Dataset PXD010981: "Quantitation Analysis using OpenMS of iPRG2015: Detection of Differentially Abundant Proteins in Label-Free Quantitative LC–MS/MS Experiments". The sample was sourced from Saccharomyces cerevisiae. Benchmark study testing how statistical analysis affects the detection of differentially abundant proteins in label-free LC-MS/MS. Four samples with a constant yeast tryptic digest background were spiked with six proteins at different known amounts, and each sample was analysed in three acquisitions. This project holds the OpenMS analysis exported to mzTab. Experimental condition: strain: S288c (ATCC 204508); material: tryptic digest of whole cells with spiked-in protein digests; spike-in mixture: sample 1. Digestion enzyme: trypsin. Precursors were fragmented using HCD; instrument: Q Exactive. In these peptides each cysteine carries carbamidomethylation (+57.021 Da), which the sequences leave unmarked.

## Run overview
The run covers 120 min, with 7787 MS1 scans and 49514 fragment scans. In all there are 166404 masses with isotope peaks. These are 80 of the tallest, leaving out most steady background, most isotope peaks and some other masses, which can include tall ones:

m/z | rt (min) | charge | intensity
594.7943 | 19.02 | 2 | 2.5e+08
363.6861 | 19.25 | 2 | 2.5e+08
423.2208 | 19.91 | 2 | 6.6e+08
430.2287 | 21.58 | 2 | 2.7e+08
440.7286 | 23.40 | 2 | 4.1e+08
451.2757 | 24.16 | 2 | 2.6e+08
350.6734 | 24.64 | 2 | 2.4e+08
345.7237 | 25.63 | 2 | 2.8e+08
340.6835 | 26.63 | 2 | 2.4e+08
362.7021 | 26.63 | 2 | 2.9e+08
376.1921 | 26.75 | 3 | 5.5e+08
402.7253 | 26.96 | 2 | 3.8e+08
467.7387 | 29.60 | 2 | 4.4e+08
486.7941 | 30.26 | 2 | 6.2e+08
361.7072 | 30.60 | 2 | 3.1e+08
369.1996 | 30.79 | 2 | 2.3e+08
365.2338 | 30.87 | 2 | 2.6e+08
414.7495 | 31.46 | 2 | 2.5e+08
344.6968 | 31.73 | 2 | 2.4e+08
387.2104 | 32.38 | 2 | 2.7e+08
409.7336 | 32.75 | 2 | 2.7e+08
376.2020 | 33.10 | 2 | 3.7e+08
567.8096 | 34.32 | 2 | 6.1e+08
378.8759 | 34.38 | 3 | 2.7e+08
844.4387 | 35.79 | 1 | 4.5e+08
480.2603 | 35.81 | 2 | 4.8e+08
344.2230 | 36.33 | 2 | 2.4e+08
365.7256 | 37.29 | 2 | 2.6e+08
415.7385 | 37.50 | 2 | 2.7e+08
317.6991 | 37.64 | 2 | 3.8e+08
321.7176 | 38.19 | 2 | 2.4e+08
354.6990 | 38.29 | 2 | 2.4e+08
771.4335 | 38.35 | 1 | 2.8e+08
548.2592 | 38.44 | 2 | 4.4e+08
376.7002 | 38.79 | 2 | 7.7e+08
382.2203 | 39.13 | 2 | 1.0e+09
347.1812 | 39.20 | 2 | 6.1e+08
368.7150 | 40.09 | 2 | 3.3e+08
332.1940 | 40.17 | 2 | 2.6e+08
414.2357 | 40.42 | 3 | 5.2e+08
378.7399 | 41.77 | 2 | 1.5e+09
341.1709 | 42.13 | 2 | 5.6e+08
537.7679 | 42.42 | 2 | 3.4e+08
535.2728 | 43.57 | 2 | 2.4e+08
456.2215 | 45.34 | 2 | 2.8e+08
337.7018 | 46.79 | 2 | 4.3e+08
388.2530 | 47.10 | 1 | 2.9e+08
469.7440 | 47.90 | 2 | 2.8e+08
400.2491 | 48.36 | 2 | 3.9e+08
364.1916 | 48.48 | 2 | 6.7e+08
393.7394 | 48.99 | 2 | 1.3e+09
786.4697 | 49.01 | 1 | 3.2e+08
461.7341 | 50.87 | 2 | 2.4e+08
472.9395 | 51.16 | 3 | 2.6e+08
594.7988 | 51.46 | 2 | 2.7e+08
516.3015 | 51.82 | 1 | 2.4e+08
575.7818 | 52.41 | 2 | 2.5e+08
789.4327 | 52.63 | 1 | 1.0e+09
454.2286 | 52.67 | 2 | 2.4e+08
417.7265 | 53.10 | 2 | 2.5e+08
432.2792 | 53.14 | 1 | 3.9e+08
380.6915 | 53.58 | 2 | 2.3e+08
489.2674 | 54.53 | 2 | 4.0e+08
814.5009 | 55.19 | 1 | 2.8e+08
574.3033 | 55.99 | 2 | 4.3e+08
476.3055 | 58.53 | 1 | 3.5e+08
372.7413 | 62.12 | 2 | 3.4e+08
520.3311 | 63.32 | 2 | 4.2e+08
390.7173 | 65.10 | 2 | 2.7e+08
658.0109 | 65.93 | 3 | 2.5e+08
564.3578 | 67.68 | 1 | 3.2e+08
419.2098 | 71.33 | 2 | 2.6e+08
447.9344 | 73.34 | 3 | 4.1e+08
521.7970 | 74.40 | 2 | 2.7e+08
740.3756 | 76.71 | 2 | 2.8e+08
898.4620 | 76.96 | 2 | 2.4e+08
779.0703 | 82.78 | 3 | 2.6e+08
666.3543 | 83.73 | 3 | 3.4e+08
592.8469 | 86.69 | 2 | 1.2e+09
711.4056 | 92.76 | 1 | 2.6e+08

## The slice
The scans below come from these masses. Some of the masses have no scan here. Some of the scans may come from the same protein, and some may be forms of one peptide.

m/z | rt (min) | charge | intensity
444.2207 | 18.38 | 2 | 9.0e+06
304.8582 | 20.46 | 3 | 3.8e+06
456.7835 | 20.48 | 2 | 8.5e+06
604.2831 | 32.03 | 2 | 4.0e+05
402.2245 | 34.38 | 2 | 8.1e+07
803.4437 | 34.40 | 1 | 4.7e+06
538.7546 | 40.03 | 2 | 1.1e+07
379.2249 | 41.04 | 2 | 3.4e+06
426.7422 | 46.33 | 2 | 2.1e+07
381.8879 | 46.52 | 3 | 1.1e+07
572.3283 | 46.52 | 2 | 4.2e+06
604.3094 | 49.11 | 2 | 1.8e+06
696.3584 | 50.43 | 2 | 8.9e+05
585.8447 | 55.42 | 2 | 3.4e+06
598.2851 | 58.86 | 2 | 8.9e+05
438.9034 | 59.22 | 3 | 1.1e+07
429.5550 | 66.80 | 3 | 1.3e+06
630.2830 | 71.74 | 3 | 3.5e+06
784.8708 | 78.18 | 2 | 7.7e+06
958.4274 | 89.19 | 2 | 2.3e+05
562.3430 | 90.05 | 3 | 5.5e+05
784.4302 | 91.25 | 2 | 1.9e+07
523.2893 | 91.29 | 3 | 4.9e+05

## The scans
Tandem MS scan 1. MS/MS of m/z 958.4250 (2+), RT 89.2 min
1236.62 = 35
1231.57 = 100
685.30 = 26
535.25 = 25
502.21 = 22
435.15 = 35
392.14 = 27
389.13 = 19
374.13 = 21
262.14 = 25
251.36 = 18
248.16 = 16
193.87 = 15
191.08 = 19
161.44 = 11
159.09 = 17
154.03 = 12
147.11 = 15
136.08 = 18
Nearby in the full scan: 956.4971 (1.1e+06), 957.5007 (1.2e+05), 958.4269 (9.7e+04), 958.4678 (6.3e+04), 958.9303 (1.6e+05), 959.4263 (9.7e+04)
Identified fragments: 136.08 (Y immonium), 147.11 (y1), 159.09 (W immonium), 191.08 (b1), 262.14 (y2), 435.15 (b3), 535.25 (y4), 685.30 (b5), 1231.57 (y10)
Best match: (carb)-FEDIHPYSVSYSWDK (40%)

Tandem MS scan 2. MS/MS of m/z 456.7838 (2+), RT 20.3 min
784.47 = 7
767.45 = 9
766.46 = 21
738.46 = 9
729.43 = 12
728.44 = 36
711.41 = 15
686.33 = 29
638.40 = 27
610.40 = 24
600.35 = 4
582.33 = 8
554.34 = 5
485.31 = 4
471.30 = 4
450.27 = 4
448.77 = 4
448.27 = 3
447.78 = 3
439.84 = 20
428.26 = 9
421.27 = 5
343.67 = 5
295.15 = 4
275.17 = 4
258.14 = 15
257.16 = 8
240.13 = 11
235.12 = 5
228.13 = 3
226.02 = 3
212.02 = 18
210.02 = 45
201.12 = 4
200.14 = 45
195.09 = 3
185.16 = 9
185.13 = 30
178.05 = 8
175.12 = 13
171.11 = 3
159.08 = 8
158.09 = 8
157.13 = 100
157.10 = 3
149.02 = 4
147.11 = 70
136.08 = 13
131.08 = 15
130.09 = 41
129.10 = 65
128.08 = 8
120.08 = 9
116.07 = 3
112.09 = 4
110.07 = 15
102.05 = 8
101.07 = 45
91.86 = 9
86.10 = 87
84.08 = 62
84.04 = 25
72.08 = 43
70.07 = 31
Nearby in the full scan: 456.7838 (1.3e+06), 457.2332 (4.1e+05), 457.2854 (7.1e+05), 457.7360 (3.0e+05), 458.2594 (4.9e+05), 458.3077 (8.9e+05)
Identified fragments: 70.07 (P immonium), 84.04 (Q-NH3 immonium), 84.08 (K-NH3 immonium), 86.10 (L/I immonium), 101.07 (Q immonium), 112.09 (R-NH3 immonium), 129.10 (y1-H2O), 130.09 (y1-NH3), 147.11 (y1), 157.13 (a2), 185.13 (b2), 201.12 (LS internal), 257.16 (y2-H2O), 258.14 (y2-NH3), 275.17 (y2), 421.27 (y7++), 428.26 (b4), 447.78 (parent-H2O++), 448.27 (parent-NH3++), 448.77 (parent-NH3++ iso1), 485.31 (y4), 610.40 (a6), 638.40 (b6), 711.41 (y6-NH3), 728.44 (y6), 738.46 (a7), 766.46 (b7)
Best match: ALSRPIQK (99%)

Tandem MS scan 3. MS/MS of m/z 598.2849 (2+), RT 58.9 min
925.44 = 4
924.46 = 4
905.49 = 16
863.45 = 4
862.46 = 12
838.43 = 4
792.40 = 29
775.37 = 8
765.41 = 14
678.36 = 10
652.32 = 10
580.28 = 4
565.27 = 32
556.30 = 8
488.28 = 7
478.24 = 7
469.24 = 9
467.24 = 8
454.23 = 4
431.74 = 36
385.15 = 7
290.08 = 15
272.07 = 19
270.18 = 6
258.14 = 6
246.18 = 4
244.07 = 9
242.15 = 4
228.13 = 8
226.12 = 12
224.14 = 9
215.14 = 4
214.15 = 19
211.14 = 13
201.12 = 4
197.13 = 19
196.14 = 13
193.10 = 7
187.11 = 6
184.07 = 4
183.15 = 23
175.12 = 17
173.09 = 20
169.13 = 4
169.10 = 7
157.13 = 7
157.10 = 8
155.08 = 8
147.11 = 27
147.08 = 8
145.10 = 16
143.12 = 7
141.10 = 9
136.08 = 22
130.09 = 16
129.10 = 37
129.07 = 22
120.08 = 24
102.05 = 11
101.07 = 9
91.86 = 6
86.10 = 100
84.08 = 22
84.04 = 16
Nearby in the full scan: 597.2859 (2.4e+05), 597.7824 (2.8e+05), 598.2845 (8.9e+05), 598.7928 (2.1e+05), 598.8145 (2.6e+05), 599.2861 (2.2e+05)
Identified fragments: 84.04 (E-H2O immonium), 86.10 (L/I immonium), 102.05 (a1), 175.12 (y1), 272.07 (b2-H2O), 290.08 (b2), 385.15 (b3-H2O), 478.24 (y4), 565.27 (y5), 678.36 (y6), 775.37 (y7-NH3), 792.40 (y7), 905.49 (y8)
Best match: ECINLSTAMR via the M+1 peak (99%)

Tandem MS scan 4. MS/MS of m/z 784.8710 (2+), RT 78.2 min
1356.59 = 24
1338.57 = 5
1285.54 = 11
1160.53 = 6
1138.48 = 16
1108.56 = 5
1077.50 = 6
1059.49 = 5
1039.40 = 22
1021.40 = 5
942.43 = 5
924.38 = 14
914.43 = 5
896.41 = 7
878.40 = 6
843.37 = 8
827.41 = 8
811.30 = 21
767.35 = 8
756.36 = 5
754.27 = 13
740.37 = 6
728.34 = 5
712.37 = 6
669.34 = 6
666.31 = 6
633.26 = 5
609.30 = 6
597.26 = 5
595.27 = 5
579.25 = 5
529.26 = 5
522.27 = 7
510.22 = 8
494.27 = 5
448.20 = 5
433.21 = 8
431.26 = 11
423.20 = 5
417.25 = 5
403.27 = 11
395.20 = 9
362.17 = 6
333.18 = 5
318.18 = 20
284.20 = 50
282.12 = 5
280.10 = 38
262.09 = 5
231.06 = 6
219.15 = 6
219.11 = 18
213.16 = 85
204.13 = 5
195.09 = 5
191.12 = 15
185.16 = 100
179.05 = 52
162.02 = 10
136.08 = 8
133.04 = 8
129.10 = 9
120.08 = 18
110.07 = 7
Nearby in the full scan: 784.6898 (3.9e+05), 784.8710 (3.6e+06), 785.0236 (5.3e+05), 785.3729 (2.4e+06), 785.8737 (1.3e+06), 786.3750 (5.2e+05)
Identified fragments: 110.07 (H immonium), 120.08 (F immonium), 133.04 (C(cam) immonium), 136.08 (Y immonium), 179.05 (y1), 185.16 (a2), 191.12 (AF-CO internal), 195.09 (GH internal), 213.16 (b2), 219.11 (AF internal), 262.09 (y2-H2O), 280.10 (y2), 282.12 (GHS internal), 284.20 (b3), 318.18 (VAF internal), 362.17 (FVD internal), 395.20 (IGHS internal), 403.27 (a4), 417.25 (VAFV internal), 423.20 (DIGH internal), 431.26 (b4), 433.21 (AFVD internal), 754.27 (y6), 811.30 (y7), 924.38 (y8), 1021.40 (y9-H2O), 1039.40 (y9), 1138.48 (y10), 1285.54 (y11), 1338.57 (y12-H2O), 1356.59 (y12)
Best match: IVAFVDIGHSSYTC (99%)

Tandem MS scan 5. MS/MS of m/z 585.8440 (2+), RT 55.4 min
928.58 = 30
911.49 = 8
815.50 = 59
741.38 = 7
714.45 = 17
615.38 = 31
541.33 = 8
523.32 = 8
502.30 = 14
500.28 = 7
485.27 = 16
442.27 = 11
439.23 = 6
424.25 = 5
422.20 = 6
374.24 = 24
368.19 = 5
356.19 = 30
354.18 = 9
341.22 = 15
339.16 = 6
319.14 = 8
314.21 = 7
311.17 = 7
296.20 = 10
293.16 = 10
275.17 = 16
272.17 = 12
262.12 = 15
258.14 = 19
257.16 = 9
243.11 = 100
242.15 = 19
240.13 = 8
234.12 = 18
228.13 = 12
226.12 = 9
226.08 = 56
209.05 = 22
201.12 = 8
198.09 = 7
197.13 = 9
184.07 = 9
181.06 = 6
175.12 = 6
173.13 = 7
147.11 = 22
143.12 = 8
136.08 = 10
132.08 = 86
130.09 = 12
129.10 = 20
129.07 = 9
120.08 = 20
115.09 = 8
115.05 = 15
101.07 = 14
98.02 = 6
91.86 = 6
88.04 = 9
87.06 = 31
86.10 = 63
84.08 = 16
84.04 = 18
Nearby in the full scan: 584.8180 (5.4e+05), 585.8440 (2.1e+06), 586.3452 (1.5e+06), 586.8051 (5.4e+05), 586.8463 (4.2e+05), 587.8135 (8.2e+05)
Identified fragments: 84.04 (Q-NH3 immonium), 84.08 (K-NH3 immonium), 86.10 (L/I immonium), 87.06 (a1), 101.07 (Q immonium), 129.10 (y1-H2O), 130.09 (y1-NH3), 147.11 (y1), 173.13 (TV-CO internal), 201.12 (TV internal), 226.08 (b2-NH3), 228.13 (QV internal), 242.15 (QI internal), 243.11 (b2), 257.16 (y2-H2O), 258.14 (y2-NH3), 275.17 (y2), 296.20 (ITV-H2O internal), 314.21 (ITV internal), 339.16 (b3-NH3), 341.22 (VLQ internal), 356.19 (b3), 374.24 (y3), 439.23 (b4-H2O), 442.27 (QITV internal), 485.27 (y4-NH3), 502.30 (y4), 615.38 (y5), 714.45 (y6), 815.50 (y7), 928.58 (y8)
Best match: NQITVLQVQK (99%)

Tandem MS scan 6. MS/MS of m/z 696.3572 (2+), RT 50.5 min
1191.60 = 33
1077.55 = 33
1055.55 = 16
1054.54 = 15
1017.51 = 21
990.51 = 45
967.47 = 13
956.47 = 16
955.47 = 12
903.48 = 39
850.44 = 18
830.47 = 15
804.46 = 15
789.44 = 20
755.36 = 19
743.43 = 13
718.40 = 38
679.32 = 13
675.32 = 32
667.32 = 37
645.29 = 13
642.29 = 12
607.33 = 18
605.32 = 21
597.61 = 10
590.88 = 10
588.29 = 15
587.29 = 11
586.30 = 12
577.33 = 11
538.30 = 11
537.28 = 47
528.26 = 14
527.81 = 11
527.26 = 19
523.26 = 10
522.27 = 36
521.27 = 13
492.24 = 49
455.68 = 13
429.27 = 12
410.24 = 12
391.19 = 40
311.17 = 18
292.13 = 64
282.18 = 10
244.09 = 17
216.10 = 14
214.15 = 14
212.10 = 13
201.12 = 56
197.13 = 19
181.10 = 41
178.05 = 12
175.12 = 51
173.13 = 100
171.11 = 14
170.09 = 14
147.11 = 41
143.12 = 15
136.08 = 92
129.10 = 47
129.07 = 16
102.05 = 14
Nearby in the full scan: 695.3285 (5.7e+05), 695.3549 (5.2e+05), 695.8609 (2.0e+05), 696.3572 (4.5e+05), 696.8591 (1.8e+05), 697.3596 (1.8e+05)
Identified fragments: 102.05 (E immonium), 173.13 (a2), 175.12 (y1), 201.12 (b2), 391.19 (y3), 492.24 (y4), 587.29 (y11-H2O++), 588.29 (y5-NH3), 605.32 (y5), 718.40 (y6), 789.44 (y7), 903.48 (y8), 990.51 (y9), 1077.55 (y10), 1191.60 (y11)
Best match: SLNSSNALITSER (99%)

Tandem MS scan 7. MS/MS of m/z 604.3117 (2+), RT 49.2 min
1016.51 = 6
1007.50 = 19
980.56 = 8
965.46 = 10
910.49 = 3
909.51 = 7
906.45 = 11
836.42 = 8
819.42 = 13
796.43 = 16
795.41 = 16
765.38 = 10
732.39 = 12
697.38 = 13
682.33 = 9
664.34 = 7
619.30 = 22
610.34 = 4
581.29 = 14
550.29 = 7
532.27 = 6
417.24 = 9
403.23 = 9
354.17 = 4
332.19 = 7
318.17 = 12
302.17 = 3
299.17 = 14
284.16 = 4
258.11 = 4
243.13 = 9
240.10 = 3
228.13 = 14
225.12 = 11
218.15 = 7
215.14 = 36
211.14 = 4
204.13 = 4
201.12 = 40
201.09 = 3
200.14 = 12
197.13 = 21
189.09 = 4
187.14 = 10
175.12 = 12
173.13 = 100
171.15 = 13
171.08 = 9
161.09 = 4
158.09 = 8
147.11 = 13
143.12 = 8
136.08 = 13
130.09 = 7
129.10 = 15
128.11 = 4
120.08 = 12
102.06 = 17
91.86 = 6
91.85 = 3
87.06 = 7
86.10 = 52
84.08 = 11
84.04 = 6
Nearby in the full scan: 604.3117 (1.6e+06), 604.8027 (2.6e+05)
Identified fragments: 84.08 (K-NH3 immonium), 86.10 (L/I immonium), 87.06 (N immonium), 129.10 (y1-H2O), 130.09 (y1-NH3), 147.11 (y1), 161.09 (TS-CO internal), 171.08 (TS-H2O internal), 173.13 (a2), 187.14 (IT-CO internal), 189.09 (TS internal), 197.13 (IT-H2O internal), 201.12 (b2), 204.13 (y2), 215.14 (IT internal), 284.16 (b3-H2O), 302.17 (b3), 318.17 (y3), 417.24 (y4), 532.27 (y5), 619.30 (y6), 732.39 (y7), 819.42 (y8), 906.45 (y9), 1007.50 (y10)
Best match: SITSSLSDVNGK (99%)

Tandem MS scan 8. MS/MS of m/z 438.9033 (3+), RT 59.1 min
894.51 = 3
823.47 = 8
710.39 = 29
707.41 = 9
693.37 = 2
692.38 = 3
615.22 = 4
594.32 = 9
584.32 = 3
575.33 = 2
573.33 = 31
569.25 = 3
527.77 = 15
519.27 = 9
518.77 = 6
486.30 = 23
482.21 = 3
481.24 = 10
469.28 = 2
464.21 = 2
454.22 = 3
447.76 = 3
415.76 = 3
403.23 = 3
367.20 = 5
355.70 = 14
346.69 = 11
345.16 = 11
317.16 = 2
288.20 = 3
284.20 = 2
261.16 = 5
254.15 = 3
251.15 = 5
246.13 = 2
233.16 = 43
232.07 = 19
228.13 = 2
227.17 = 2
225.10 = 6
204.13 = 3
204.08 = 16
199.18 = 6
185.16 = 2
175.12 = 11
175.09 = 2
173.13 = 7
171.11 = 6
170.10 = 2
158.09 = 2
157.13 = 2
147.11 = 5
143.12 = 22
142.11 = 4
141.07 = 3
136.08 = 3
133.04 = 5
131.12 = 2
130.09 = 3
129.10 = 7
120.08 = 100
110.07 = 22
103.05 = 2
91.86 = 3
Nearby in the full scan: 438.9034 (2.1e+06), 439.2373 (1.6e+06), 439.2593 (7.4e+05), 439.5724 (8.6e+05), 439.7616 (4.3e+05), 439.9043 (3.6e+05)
Identified fragments: 110.07 (H immonium), 120.08 (F immonium), 133.04 (C(cam) immonium), 158.09 (y1-NH3), 175.12 (y1), 204.08 (CA-CO internal), 225.10 (HS internal), 232.07 (CA internal), 233.16 (a2), 251.15 (IH internal), 261.16 (b2), 288.20 (y2), 345.16 (ICA internal), 346.69 (y6-H2O++), 355.70 (y6++), 403.23 (y7-H2O++), 447.76 (y8++), 469.28 (y4-NH3), 486.30 (y4), 518.77 (y9-H2O++), 519.27 (y9-NH3++), 527.77 (y9++), 573.33 (y5), 584.32 (y10++), 692.38 (y6-H2O), 693.37 (y6-NH3), 710.39 (y6), 823.47 (y7), 894.51 (y8)
Best match: FICAIHSPTLR (99%)

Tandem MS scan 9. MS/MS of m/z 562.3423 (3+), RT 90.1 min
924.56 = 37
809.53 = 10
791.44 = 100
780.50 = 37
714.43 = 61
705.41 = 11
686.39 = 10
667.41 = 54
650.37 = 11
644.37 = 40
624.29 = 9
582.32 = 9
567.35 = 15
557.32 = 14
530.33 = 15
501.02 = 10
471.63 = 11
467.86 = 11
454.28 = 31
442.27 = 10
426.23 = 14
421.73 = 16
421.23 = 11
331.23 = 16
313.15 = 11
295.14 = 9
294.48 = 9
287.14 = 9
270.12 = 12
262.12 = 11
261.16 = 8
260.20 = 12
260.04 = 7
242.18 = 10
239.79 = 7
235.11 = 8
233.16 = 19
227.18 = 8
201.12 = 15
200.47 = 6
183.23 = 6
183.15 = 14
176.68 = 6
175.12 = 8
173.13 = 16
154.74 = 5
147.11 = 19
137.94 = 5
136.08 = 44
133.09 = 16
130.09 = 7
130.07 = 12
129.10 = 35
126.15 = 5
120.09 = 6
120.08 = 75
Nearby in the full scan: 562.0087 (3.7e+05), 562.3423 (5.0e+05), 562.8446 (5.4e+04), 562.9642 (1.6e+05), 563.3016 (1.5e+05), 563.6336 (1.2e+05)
Identified fragments: 120.08 (F immonium), 129.10 (y1-H2O), 130.09 (y1-NH3), 147.11 (y1), 242.18 (b2), 260.20 (y2), 295.14 (PSQ-H2O internal), 313.15 (PSQ internal), 331.23 (y3), 426.23 (IPSQ internal), 530.33 (y5), 644.37 (y6), 667.41 (b6), 686.39 (PSQLIF internal), 791.44 (y7)
Best match: LKIPSQLIFNAQALK via the M+1 peak (99%)

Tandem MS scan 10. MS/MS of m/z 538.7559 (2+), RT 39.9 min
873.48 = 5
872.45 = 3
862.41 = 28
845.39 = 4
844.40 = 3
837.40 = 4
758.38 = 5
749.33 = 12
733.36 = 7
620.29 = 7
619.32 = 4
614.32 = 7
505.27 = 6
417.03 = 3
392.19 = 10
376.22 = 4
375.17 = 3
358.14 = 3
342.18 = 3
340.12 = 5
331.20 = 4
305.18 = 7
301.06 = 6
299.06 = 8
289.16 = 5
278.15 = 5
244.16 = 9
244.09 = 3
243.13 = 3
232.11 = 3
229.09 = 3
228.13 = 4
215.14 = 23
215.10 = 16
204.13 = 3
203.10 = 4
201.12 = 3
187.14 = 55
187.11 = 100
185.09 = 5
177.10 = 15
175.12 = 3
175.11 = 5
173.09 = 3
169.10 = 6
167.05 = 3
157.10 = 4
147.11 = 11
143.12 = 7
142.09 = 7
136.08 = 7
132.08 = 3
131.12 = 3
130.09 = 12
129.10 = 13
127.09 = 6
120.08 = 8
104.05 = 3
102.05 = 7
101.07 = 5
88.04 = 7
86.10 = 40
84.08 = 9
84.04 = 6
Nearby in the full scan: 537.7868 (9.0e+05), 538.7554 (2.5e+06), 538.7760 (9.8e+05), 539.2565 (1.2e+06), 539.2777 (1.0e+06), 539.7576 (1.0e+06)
Identified fragments: 84.04 (E-H2O immonium), 84.08 (K-NH3 immonium), 86.10 (L/I immonium), 88.04 (a1), 102.05 (E immonium), 104.05 (M immonium), 129.10 (y1-H2O), 130.09 (y1-NH3), 147.11 (y1), 187.11 (a2), 215.10 (b2), 228.13 (NL internal), 229.09 (NN internal), 244.09 (EN internal), 278.15 (y2), 340.12 (ENN-H2O internal), 342.18 (NNL internal), 358.14 (ENN internal), 375.17 (y3-NH3), 392.19 (y3), 619.32 (y5), 733.36 (y6), 844.40 (y7-H2O), 862.41 (y7)
Best match: DVENNLNMK (99%)

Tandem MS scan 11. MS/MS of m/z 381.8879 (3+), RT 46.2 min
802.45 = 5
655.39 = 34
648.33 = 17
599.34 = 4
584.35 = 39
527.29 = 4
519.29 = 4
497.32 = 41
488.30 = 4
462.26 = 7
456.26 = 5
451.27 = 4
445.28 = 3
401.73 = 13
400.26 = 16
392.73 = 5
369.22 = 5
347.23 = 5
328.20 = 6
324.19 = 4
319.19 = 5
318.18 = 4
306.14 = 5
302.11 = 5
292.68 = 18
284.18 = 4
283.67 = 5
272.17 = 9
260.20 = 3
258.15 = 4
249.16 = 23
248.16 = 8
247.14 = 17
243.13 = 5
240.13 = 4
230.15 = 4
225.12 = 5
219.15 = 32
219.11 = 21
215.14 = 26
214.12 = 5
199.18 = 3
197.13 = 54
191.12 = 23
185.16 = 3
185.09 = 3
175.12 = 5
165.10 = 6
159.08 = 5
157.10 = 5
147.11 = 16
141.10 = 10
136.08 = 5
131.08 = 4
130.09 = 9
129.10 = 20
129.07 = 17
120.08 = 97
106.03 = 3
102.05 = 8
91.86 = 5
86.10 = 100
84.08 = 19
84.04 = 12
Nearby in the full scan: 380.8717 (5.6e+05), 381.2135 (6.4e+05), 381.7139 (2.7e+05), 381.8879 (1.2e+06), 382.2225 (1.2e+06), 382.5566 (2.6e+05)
Identified fragments: 84.04 (E-H2O immonium), 84.08 (K-NH3 immonium), 86.10 (L/I immonium), 102.05 (a1), 120.08 (F immonium), 129.10 (y1-H2O), 130.09 (y1-NH3), 131.08 (AS-CO internal), 147.11 (y1), 157.10 (SP-CO internal), 159.08 (AS internal), 185.09 (SP internal), 191.12 (FA-CO internal), 215.14 (a2), 219.11 (FA internal), 219.15 (VF-CO internal), 225.12 (b2-H2O), 243.13 (b2), 247.14 (VF internal), 249.16 (y4++), 283.67 (y5-H2O++), 292.68 (y5++), 306.14 (FAS internal), 318.18 (VFA internal), 319.19 (y6-H2O++), 324.19 (b3-H2O), 328.20 (y6++), 392.73 (y7-H2O++), 400.26 (y3), 401.73 (y7++), 451.27 (y8++), 497.32 (y4), 584.35 (y5), 655.39 (y6), 802.45 (y7)
Best match: EIVFASPPRK (99%)

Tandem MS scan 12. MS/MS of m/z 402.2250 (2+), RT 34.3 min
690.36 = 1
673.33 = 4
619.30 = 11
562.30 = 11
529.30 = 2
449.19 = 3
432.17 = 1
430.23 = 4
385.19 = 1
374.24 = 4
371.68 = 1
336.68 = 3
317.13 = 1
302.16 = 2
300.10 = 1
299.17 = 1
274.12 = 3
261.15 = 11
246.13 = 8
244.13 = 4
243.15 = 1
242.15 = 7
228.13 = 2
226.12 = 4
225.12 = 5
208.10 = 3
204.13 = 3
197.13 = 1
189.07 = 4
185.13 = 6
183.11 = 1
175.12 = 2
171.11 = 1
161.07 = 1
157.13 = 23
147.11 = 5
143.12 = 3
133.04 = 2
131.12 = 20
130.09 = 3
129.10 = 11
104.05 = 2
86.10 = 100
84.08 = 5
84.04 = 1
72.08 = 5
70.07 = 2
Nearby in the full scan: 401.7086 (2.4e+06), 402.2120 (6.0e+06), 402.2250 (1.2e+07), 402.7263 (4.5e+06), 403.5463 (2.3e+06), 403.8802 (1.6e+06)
Identified fragments: 84.04 (Q-NH3 immonium), 84.08 (K-NH3 immonium), 86.10 (L/I immonium), 104.05 (M immonium), 129.10 (y1-H2O), 130.09 (y1-NH3), 147.11 (y1), 161.07 (GM-CO internal), 189.07 (GM internal), 225.12 (b2-NH3), 228.13 (LN internal), 242.15 (b2), 243.15 (y2-H2O), 244.13 (y2-NH3), 261.15 (y2), 299.17 (b3), 317.13 (QGM internal), 374.24 (y3), 562.30 (y5), 673.33 (y6-NH3), 690.36 (y6)
Best match: LQGMLNK (99%)

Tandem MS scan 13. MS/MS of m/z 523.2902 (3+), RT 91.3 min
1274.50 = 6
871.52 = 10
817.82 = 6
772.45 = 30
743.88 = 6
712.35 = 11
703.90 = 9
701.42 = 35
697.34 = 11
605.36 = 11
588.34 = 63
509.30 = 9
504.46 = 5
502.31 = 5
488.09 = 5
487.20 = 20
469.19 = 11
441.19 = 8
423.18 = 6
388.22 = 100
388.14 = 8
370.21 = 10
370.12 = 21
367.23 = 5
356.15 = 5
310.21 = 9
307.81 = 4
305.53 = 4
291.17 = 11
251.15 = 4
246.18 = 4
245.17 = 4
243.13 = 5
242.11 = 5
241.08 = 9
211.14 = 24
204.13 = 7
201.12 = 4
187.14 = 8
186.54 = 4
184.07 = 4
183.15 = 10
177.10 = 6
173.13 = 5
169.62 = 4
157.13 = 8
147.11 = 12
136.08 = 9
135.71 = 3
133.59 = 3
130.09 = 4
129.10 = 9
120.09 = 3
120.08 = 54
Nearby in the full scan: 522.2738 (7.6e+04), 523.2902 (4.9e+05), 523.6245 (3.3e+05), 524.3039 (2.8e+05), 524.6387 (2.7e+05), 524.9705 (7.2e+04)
Identified fragments: 129.10 (y1-H2O), 130.09 (y1-NH3), 147.11 (y1), 173.13 (LS-CO internal), 183.15 (PL-CO internal), 201.12 (LS internal), 204.13 (y2), 211.14 (PL internal), 241.08 (b2-H2O), 242.11 (PSG internal), 291.17 (y3), 310.21 (VPL internal), 370.12 (b3-H2O), 370.21 (y4-H2O), 388.14 (b3), 388.22 (y4), 469.19 (b4-H2O), 487.20 (b4), 588.34 (y6), 697.34 (b6), 701.42 (y7), 772.45 (y8), 871.52 (y9)
Best match: EEEVPLVALSLPSGK (99%)

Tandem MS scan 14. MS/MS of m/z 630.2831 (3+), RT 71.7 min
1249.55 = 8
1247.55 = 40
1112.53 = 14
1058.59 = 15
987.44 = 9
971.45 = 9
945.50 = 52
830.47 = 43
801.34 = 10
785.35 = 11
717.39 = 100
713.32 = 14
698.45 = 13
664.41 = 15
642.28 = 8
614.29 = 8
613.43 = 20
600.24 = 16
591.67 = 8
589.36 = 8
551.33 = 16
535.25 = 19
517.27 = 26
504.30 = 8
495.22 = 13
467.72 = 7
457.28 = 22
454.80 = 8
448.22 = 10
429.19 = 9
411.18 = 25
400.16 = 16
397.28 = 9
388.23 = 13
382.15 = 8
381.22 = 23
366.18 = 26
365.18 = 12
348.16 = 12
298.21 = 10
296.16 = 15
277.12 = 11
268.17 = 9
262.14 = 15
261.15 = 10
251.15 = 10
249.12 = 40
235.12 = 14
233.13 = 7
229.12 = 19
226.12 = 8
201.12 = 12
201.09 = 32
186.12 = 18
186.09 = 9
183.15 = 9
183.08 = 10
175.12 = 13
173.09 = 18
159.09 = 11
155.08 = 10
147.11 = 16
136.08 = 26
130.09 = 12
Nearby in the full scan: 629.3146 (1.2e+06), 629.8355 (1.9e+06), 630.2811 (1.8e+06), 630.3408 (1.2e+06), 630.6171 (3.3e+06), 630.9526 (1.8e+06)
Identified fragments: 130.09 (y1-NH3), 136.08 (Y immonium), 147.11 (y1), 159.09 (W immonium), 249.12 (a2), 262.14 (y2), 277.12 (b2), 366.18 (DIH internal), 448.22 (y3), 495.22 (EDIH internal), 535.25 (y4), 614.29 (a5), 642.28 (b5), 785.35 (y6), 971.45 (y8), 1247.55 (y10)
Best match: FEDIHP(ox)YSVSYSWDK (60%)

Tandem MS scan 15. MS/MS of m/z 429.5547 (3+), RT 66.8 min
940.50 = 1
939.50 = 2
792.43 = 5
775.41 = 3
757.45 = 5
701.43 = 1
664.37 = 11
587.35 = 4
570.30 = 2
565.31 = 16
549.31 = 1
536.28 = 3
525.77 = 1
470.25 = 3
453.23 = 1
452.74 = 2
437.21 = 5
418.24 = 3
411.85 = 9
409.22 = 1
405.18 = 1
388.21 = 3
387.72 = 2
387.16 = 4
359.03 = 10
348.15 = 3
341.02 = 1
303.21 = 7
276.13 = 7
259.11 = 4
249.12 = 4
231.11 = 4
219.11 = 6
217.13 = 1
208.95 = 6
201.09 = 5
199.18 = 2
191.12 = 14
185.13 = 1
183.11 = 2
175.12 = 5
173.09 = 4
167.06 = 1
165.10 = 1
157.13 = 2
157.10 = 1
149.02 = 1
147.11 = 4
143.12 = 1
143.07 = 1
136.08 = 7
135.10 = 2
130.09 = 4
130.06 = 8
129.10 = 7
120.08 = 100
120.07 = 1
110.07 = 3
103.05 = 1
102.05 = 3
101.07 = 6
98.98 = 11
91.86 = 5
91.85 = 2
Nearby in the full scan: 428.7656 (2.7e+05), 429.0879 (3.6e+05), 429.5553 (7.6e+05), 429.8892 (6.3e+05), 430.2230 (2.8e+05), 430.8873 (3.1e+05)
Identified fragments: 101.07 (Q immonium), 102.05 (E immonium), 120.08 (F immonium), 129.10 (y1-H2O), 130.09 (y1-NH3), 147.11 (y1), 173.09 (AE-CO internal), 191.12 (a2), 201.09 (AE internal), 219.11 (b2), 276.13 (FQ internal), 303.21 (y2), 348.15 (b3), 387.16 (EFQ-H2O internal), 387.72 (y6-H2O++), 388.21 (y6-NH3++), 405.18 (EFQ internal), 418.24 (y3), 470.25 (y7++), 525.77 (y8-H2O++), 565.31 (y4), 570.30 (y9++), 664.37 (y5), 775.41 (y6-NH3), 792.43 (y6), 939.50 (y7)
Best match: FAEFQVFDRK (99%)

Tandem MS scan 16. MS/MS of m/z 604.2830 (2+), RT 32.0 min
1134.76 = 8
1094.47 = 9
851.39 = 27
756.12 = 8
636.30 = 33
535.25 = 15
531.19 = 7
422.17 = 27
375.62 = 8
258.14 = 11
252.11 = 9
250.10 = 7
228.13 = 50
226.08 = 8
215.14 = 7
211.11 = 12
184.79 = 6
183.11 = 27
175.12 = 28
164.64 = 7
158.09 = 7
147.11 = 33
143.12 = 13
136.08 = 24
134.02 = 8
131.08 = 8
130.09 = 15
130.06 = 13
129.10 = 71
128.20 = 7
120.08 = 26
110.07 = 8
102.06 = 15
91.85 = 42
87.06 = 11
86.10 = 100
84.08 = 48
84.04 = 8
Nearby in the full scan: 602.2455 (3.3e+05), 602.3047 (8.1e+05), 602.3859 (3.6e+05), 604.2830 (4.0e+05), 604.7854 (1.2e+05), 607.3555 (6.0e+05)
Identified fragments: 84.04 (E-H2O immonium), 84.08 (K-NH3 immonium), 86.10 (L/I immonium), 87.06 (N immonium), 102.06 (E immonium), 129.10 (y1-H2O), 130.09 (y1-NH3), 147.11 (y1), 211.11 (b2-NH3), 215.14 (TL internal), 228.13 (b2), 422.17 (y3), 535.25 (y4), 636.30 (y5), 851.39 (y7), 1094.47 (y9)
Best match: LNESQTLCDK (99%)

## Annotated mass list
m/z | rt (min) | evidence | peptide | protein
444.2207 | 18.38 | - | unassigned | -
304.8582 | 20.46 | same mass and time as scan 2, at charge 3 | ALSRPIQK | HIS4
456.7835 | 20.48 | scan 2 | ALSRPIQK | HIS4
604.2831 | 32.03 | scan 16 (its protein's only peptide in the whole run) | LNESQTLCDK | MON1 (rests on one peptide)
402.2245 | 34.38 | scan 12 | LQGMLNK | SSE1
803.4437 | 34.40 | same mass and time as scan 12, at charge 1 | LQGMLNK | SSE1
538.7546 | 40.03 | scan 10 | DVENNLNMK | HIS4
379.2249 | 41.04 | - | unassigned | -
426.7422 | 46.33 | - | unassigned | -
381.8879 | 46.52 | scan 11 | EIVFASPPRK | HIS4
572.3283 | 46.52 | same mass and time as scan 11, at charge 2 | EIVFASPPRK | HIS4
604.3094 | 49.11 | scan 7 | SITSSLSDVNGK | NUP145
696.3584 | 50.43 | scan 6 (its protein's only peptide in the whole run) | SLNSSNALITSER | YDL073W (rests on one peptide)
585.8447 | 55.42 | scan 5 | NQITVLQVQK | EMC4
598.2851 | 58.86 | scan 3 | ECINLSTAMR via the M+1 peak | GEA2
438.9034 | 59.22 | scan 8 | FICAIHSPTLR | SSE1 (or a close relative)
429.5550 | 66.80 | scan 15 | FAEFQVFDRK | NUP145
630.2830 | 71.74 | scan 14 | FEDIHP(ox)YSVSYSWDK (uncertain) | SSE1, if the peptide is right
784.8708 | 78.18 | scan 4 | IVAFVDIGHSSYTC | SSE1
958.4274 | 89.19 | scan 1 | (carb)-FEDIHPYSVSYSWDK (only a guess) | SSE1, if the peptide is right
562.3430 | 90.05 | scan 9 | LKIPSQLIFNAQALK via the M+1 peak | NUP145
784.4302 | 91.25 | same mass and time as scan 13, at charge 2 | EEEVPLVALSLPSGK | HIS4
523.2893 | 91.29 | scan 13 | EEEVPLVALSLPSGK | HIS4

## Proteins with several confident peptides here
- Scans 2, 10, 11 and 13: 4 peptides of Histidine biosynthesis trifunctional protein (HIS4, P00815). These scans cover residues 46-60, 319-327, 373-380 and 509-518 of its 799 residues.
- Scans 4, 8 and 12: 3 peptides of Heat shock protein homolog SSE1 (SSE1, P32589). These scans cover residues 198-211, 378-388 and 601-607 of its 693 residues. 1 of the peptides could also come from a close relative. Scans 1 and 14 may belong here too.
- Scans 7, 9 and 15: 3 peptides of Nucleoporin NUP145 (NUP145, P49687). These scans cover residues 247-258, 570-579 and 1136-1150 of its 1317 residues.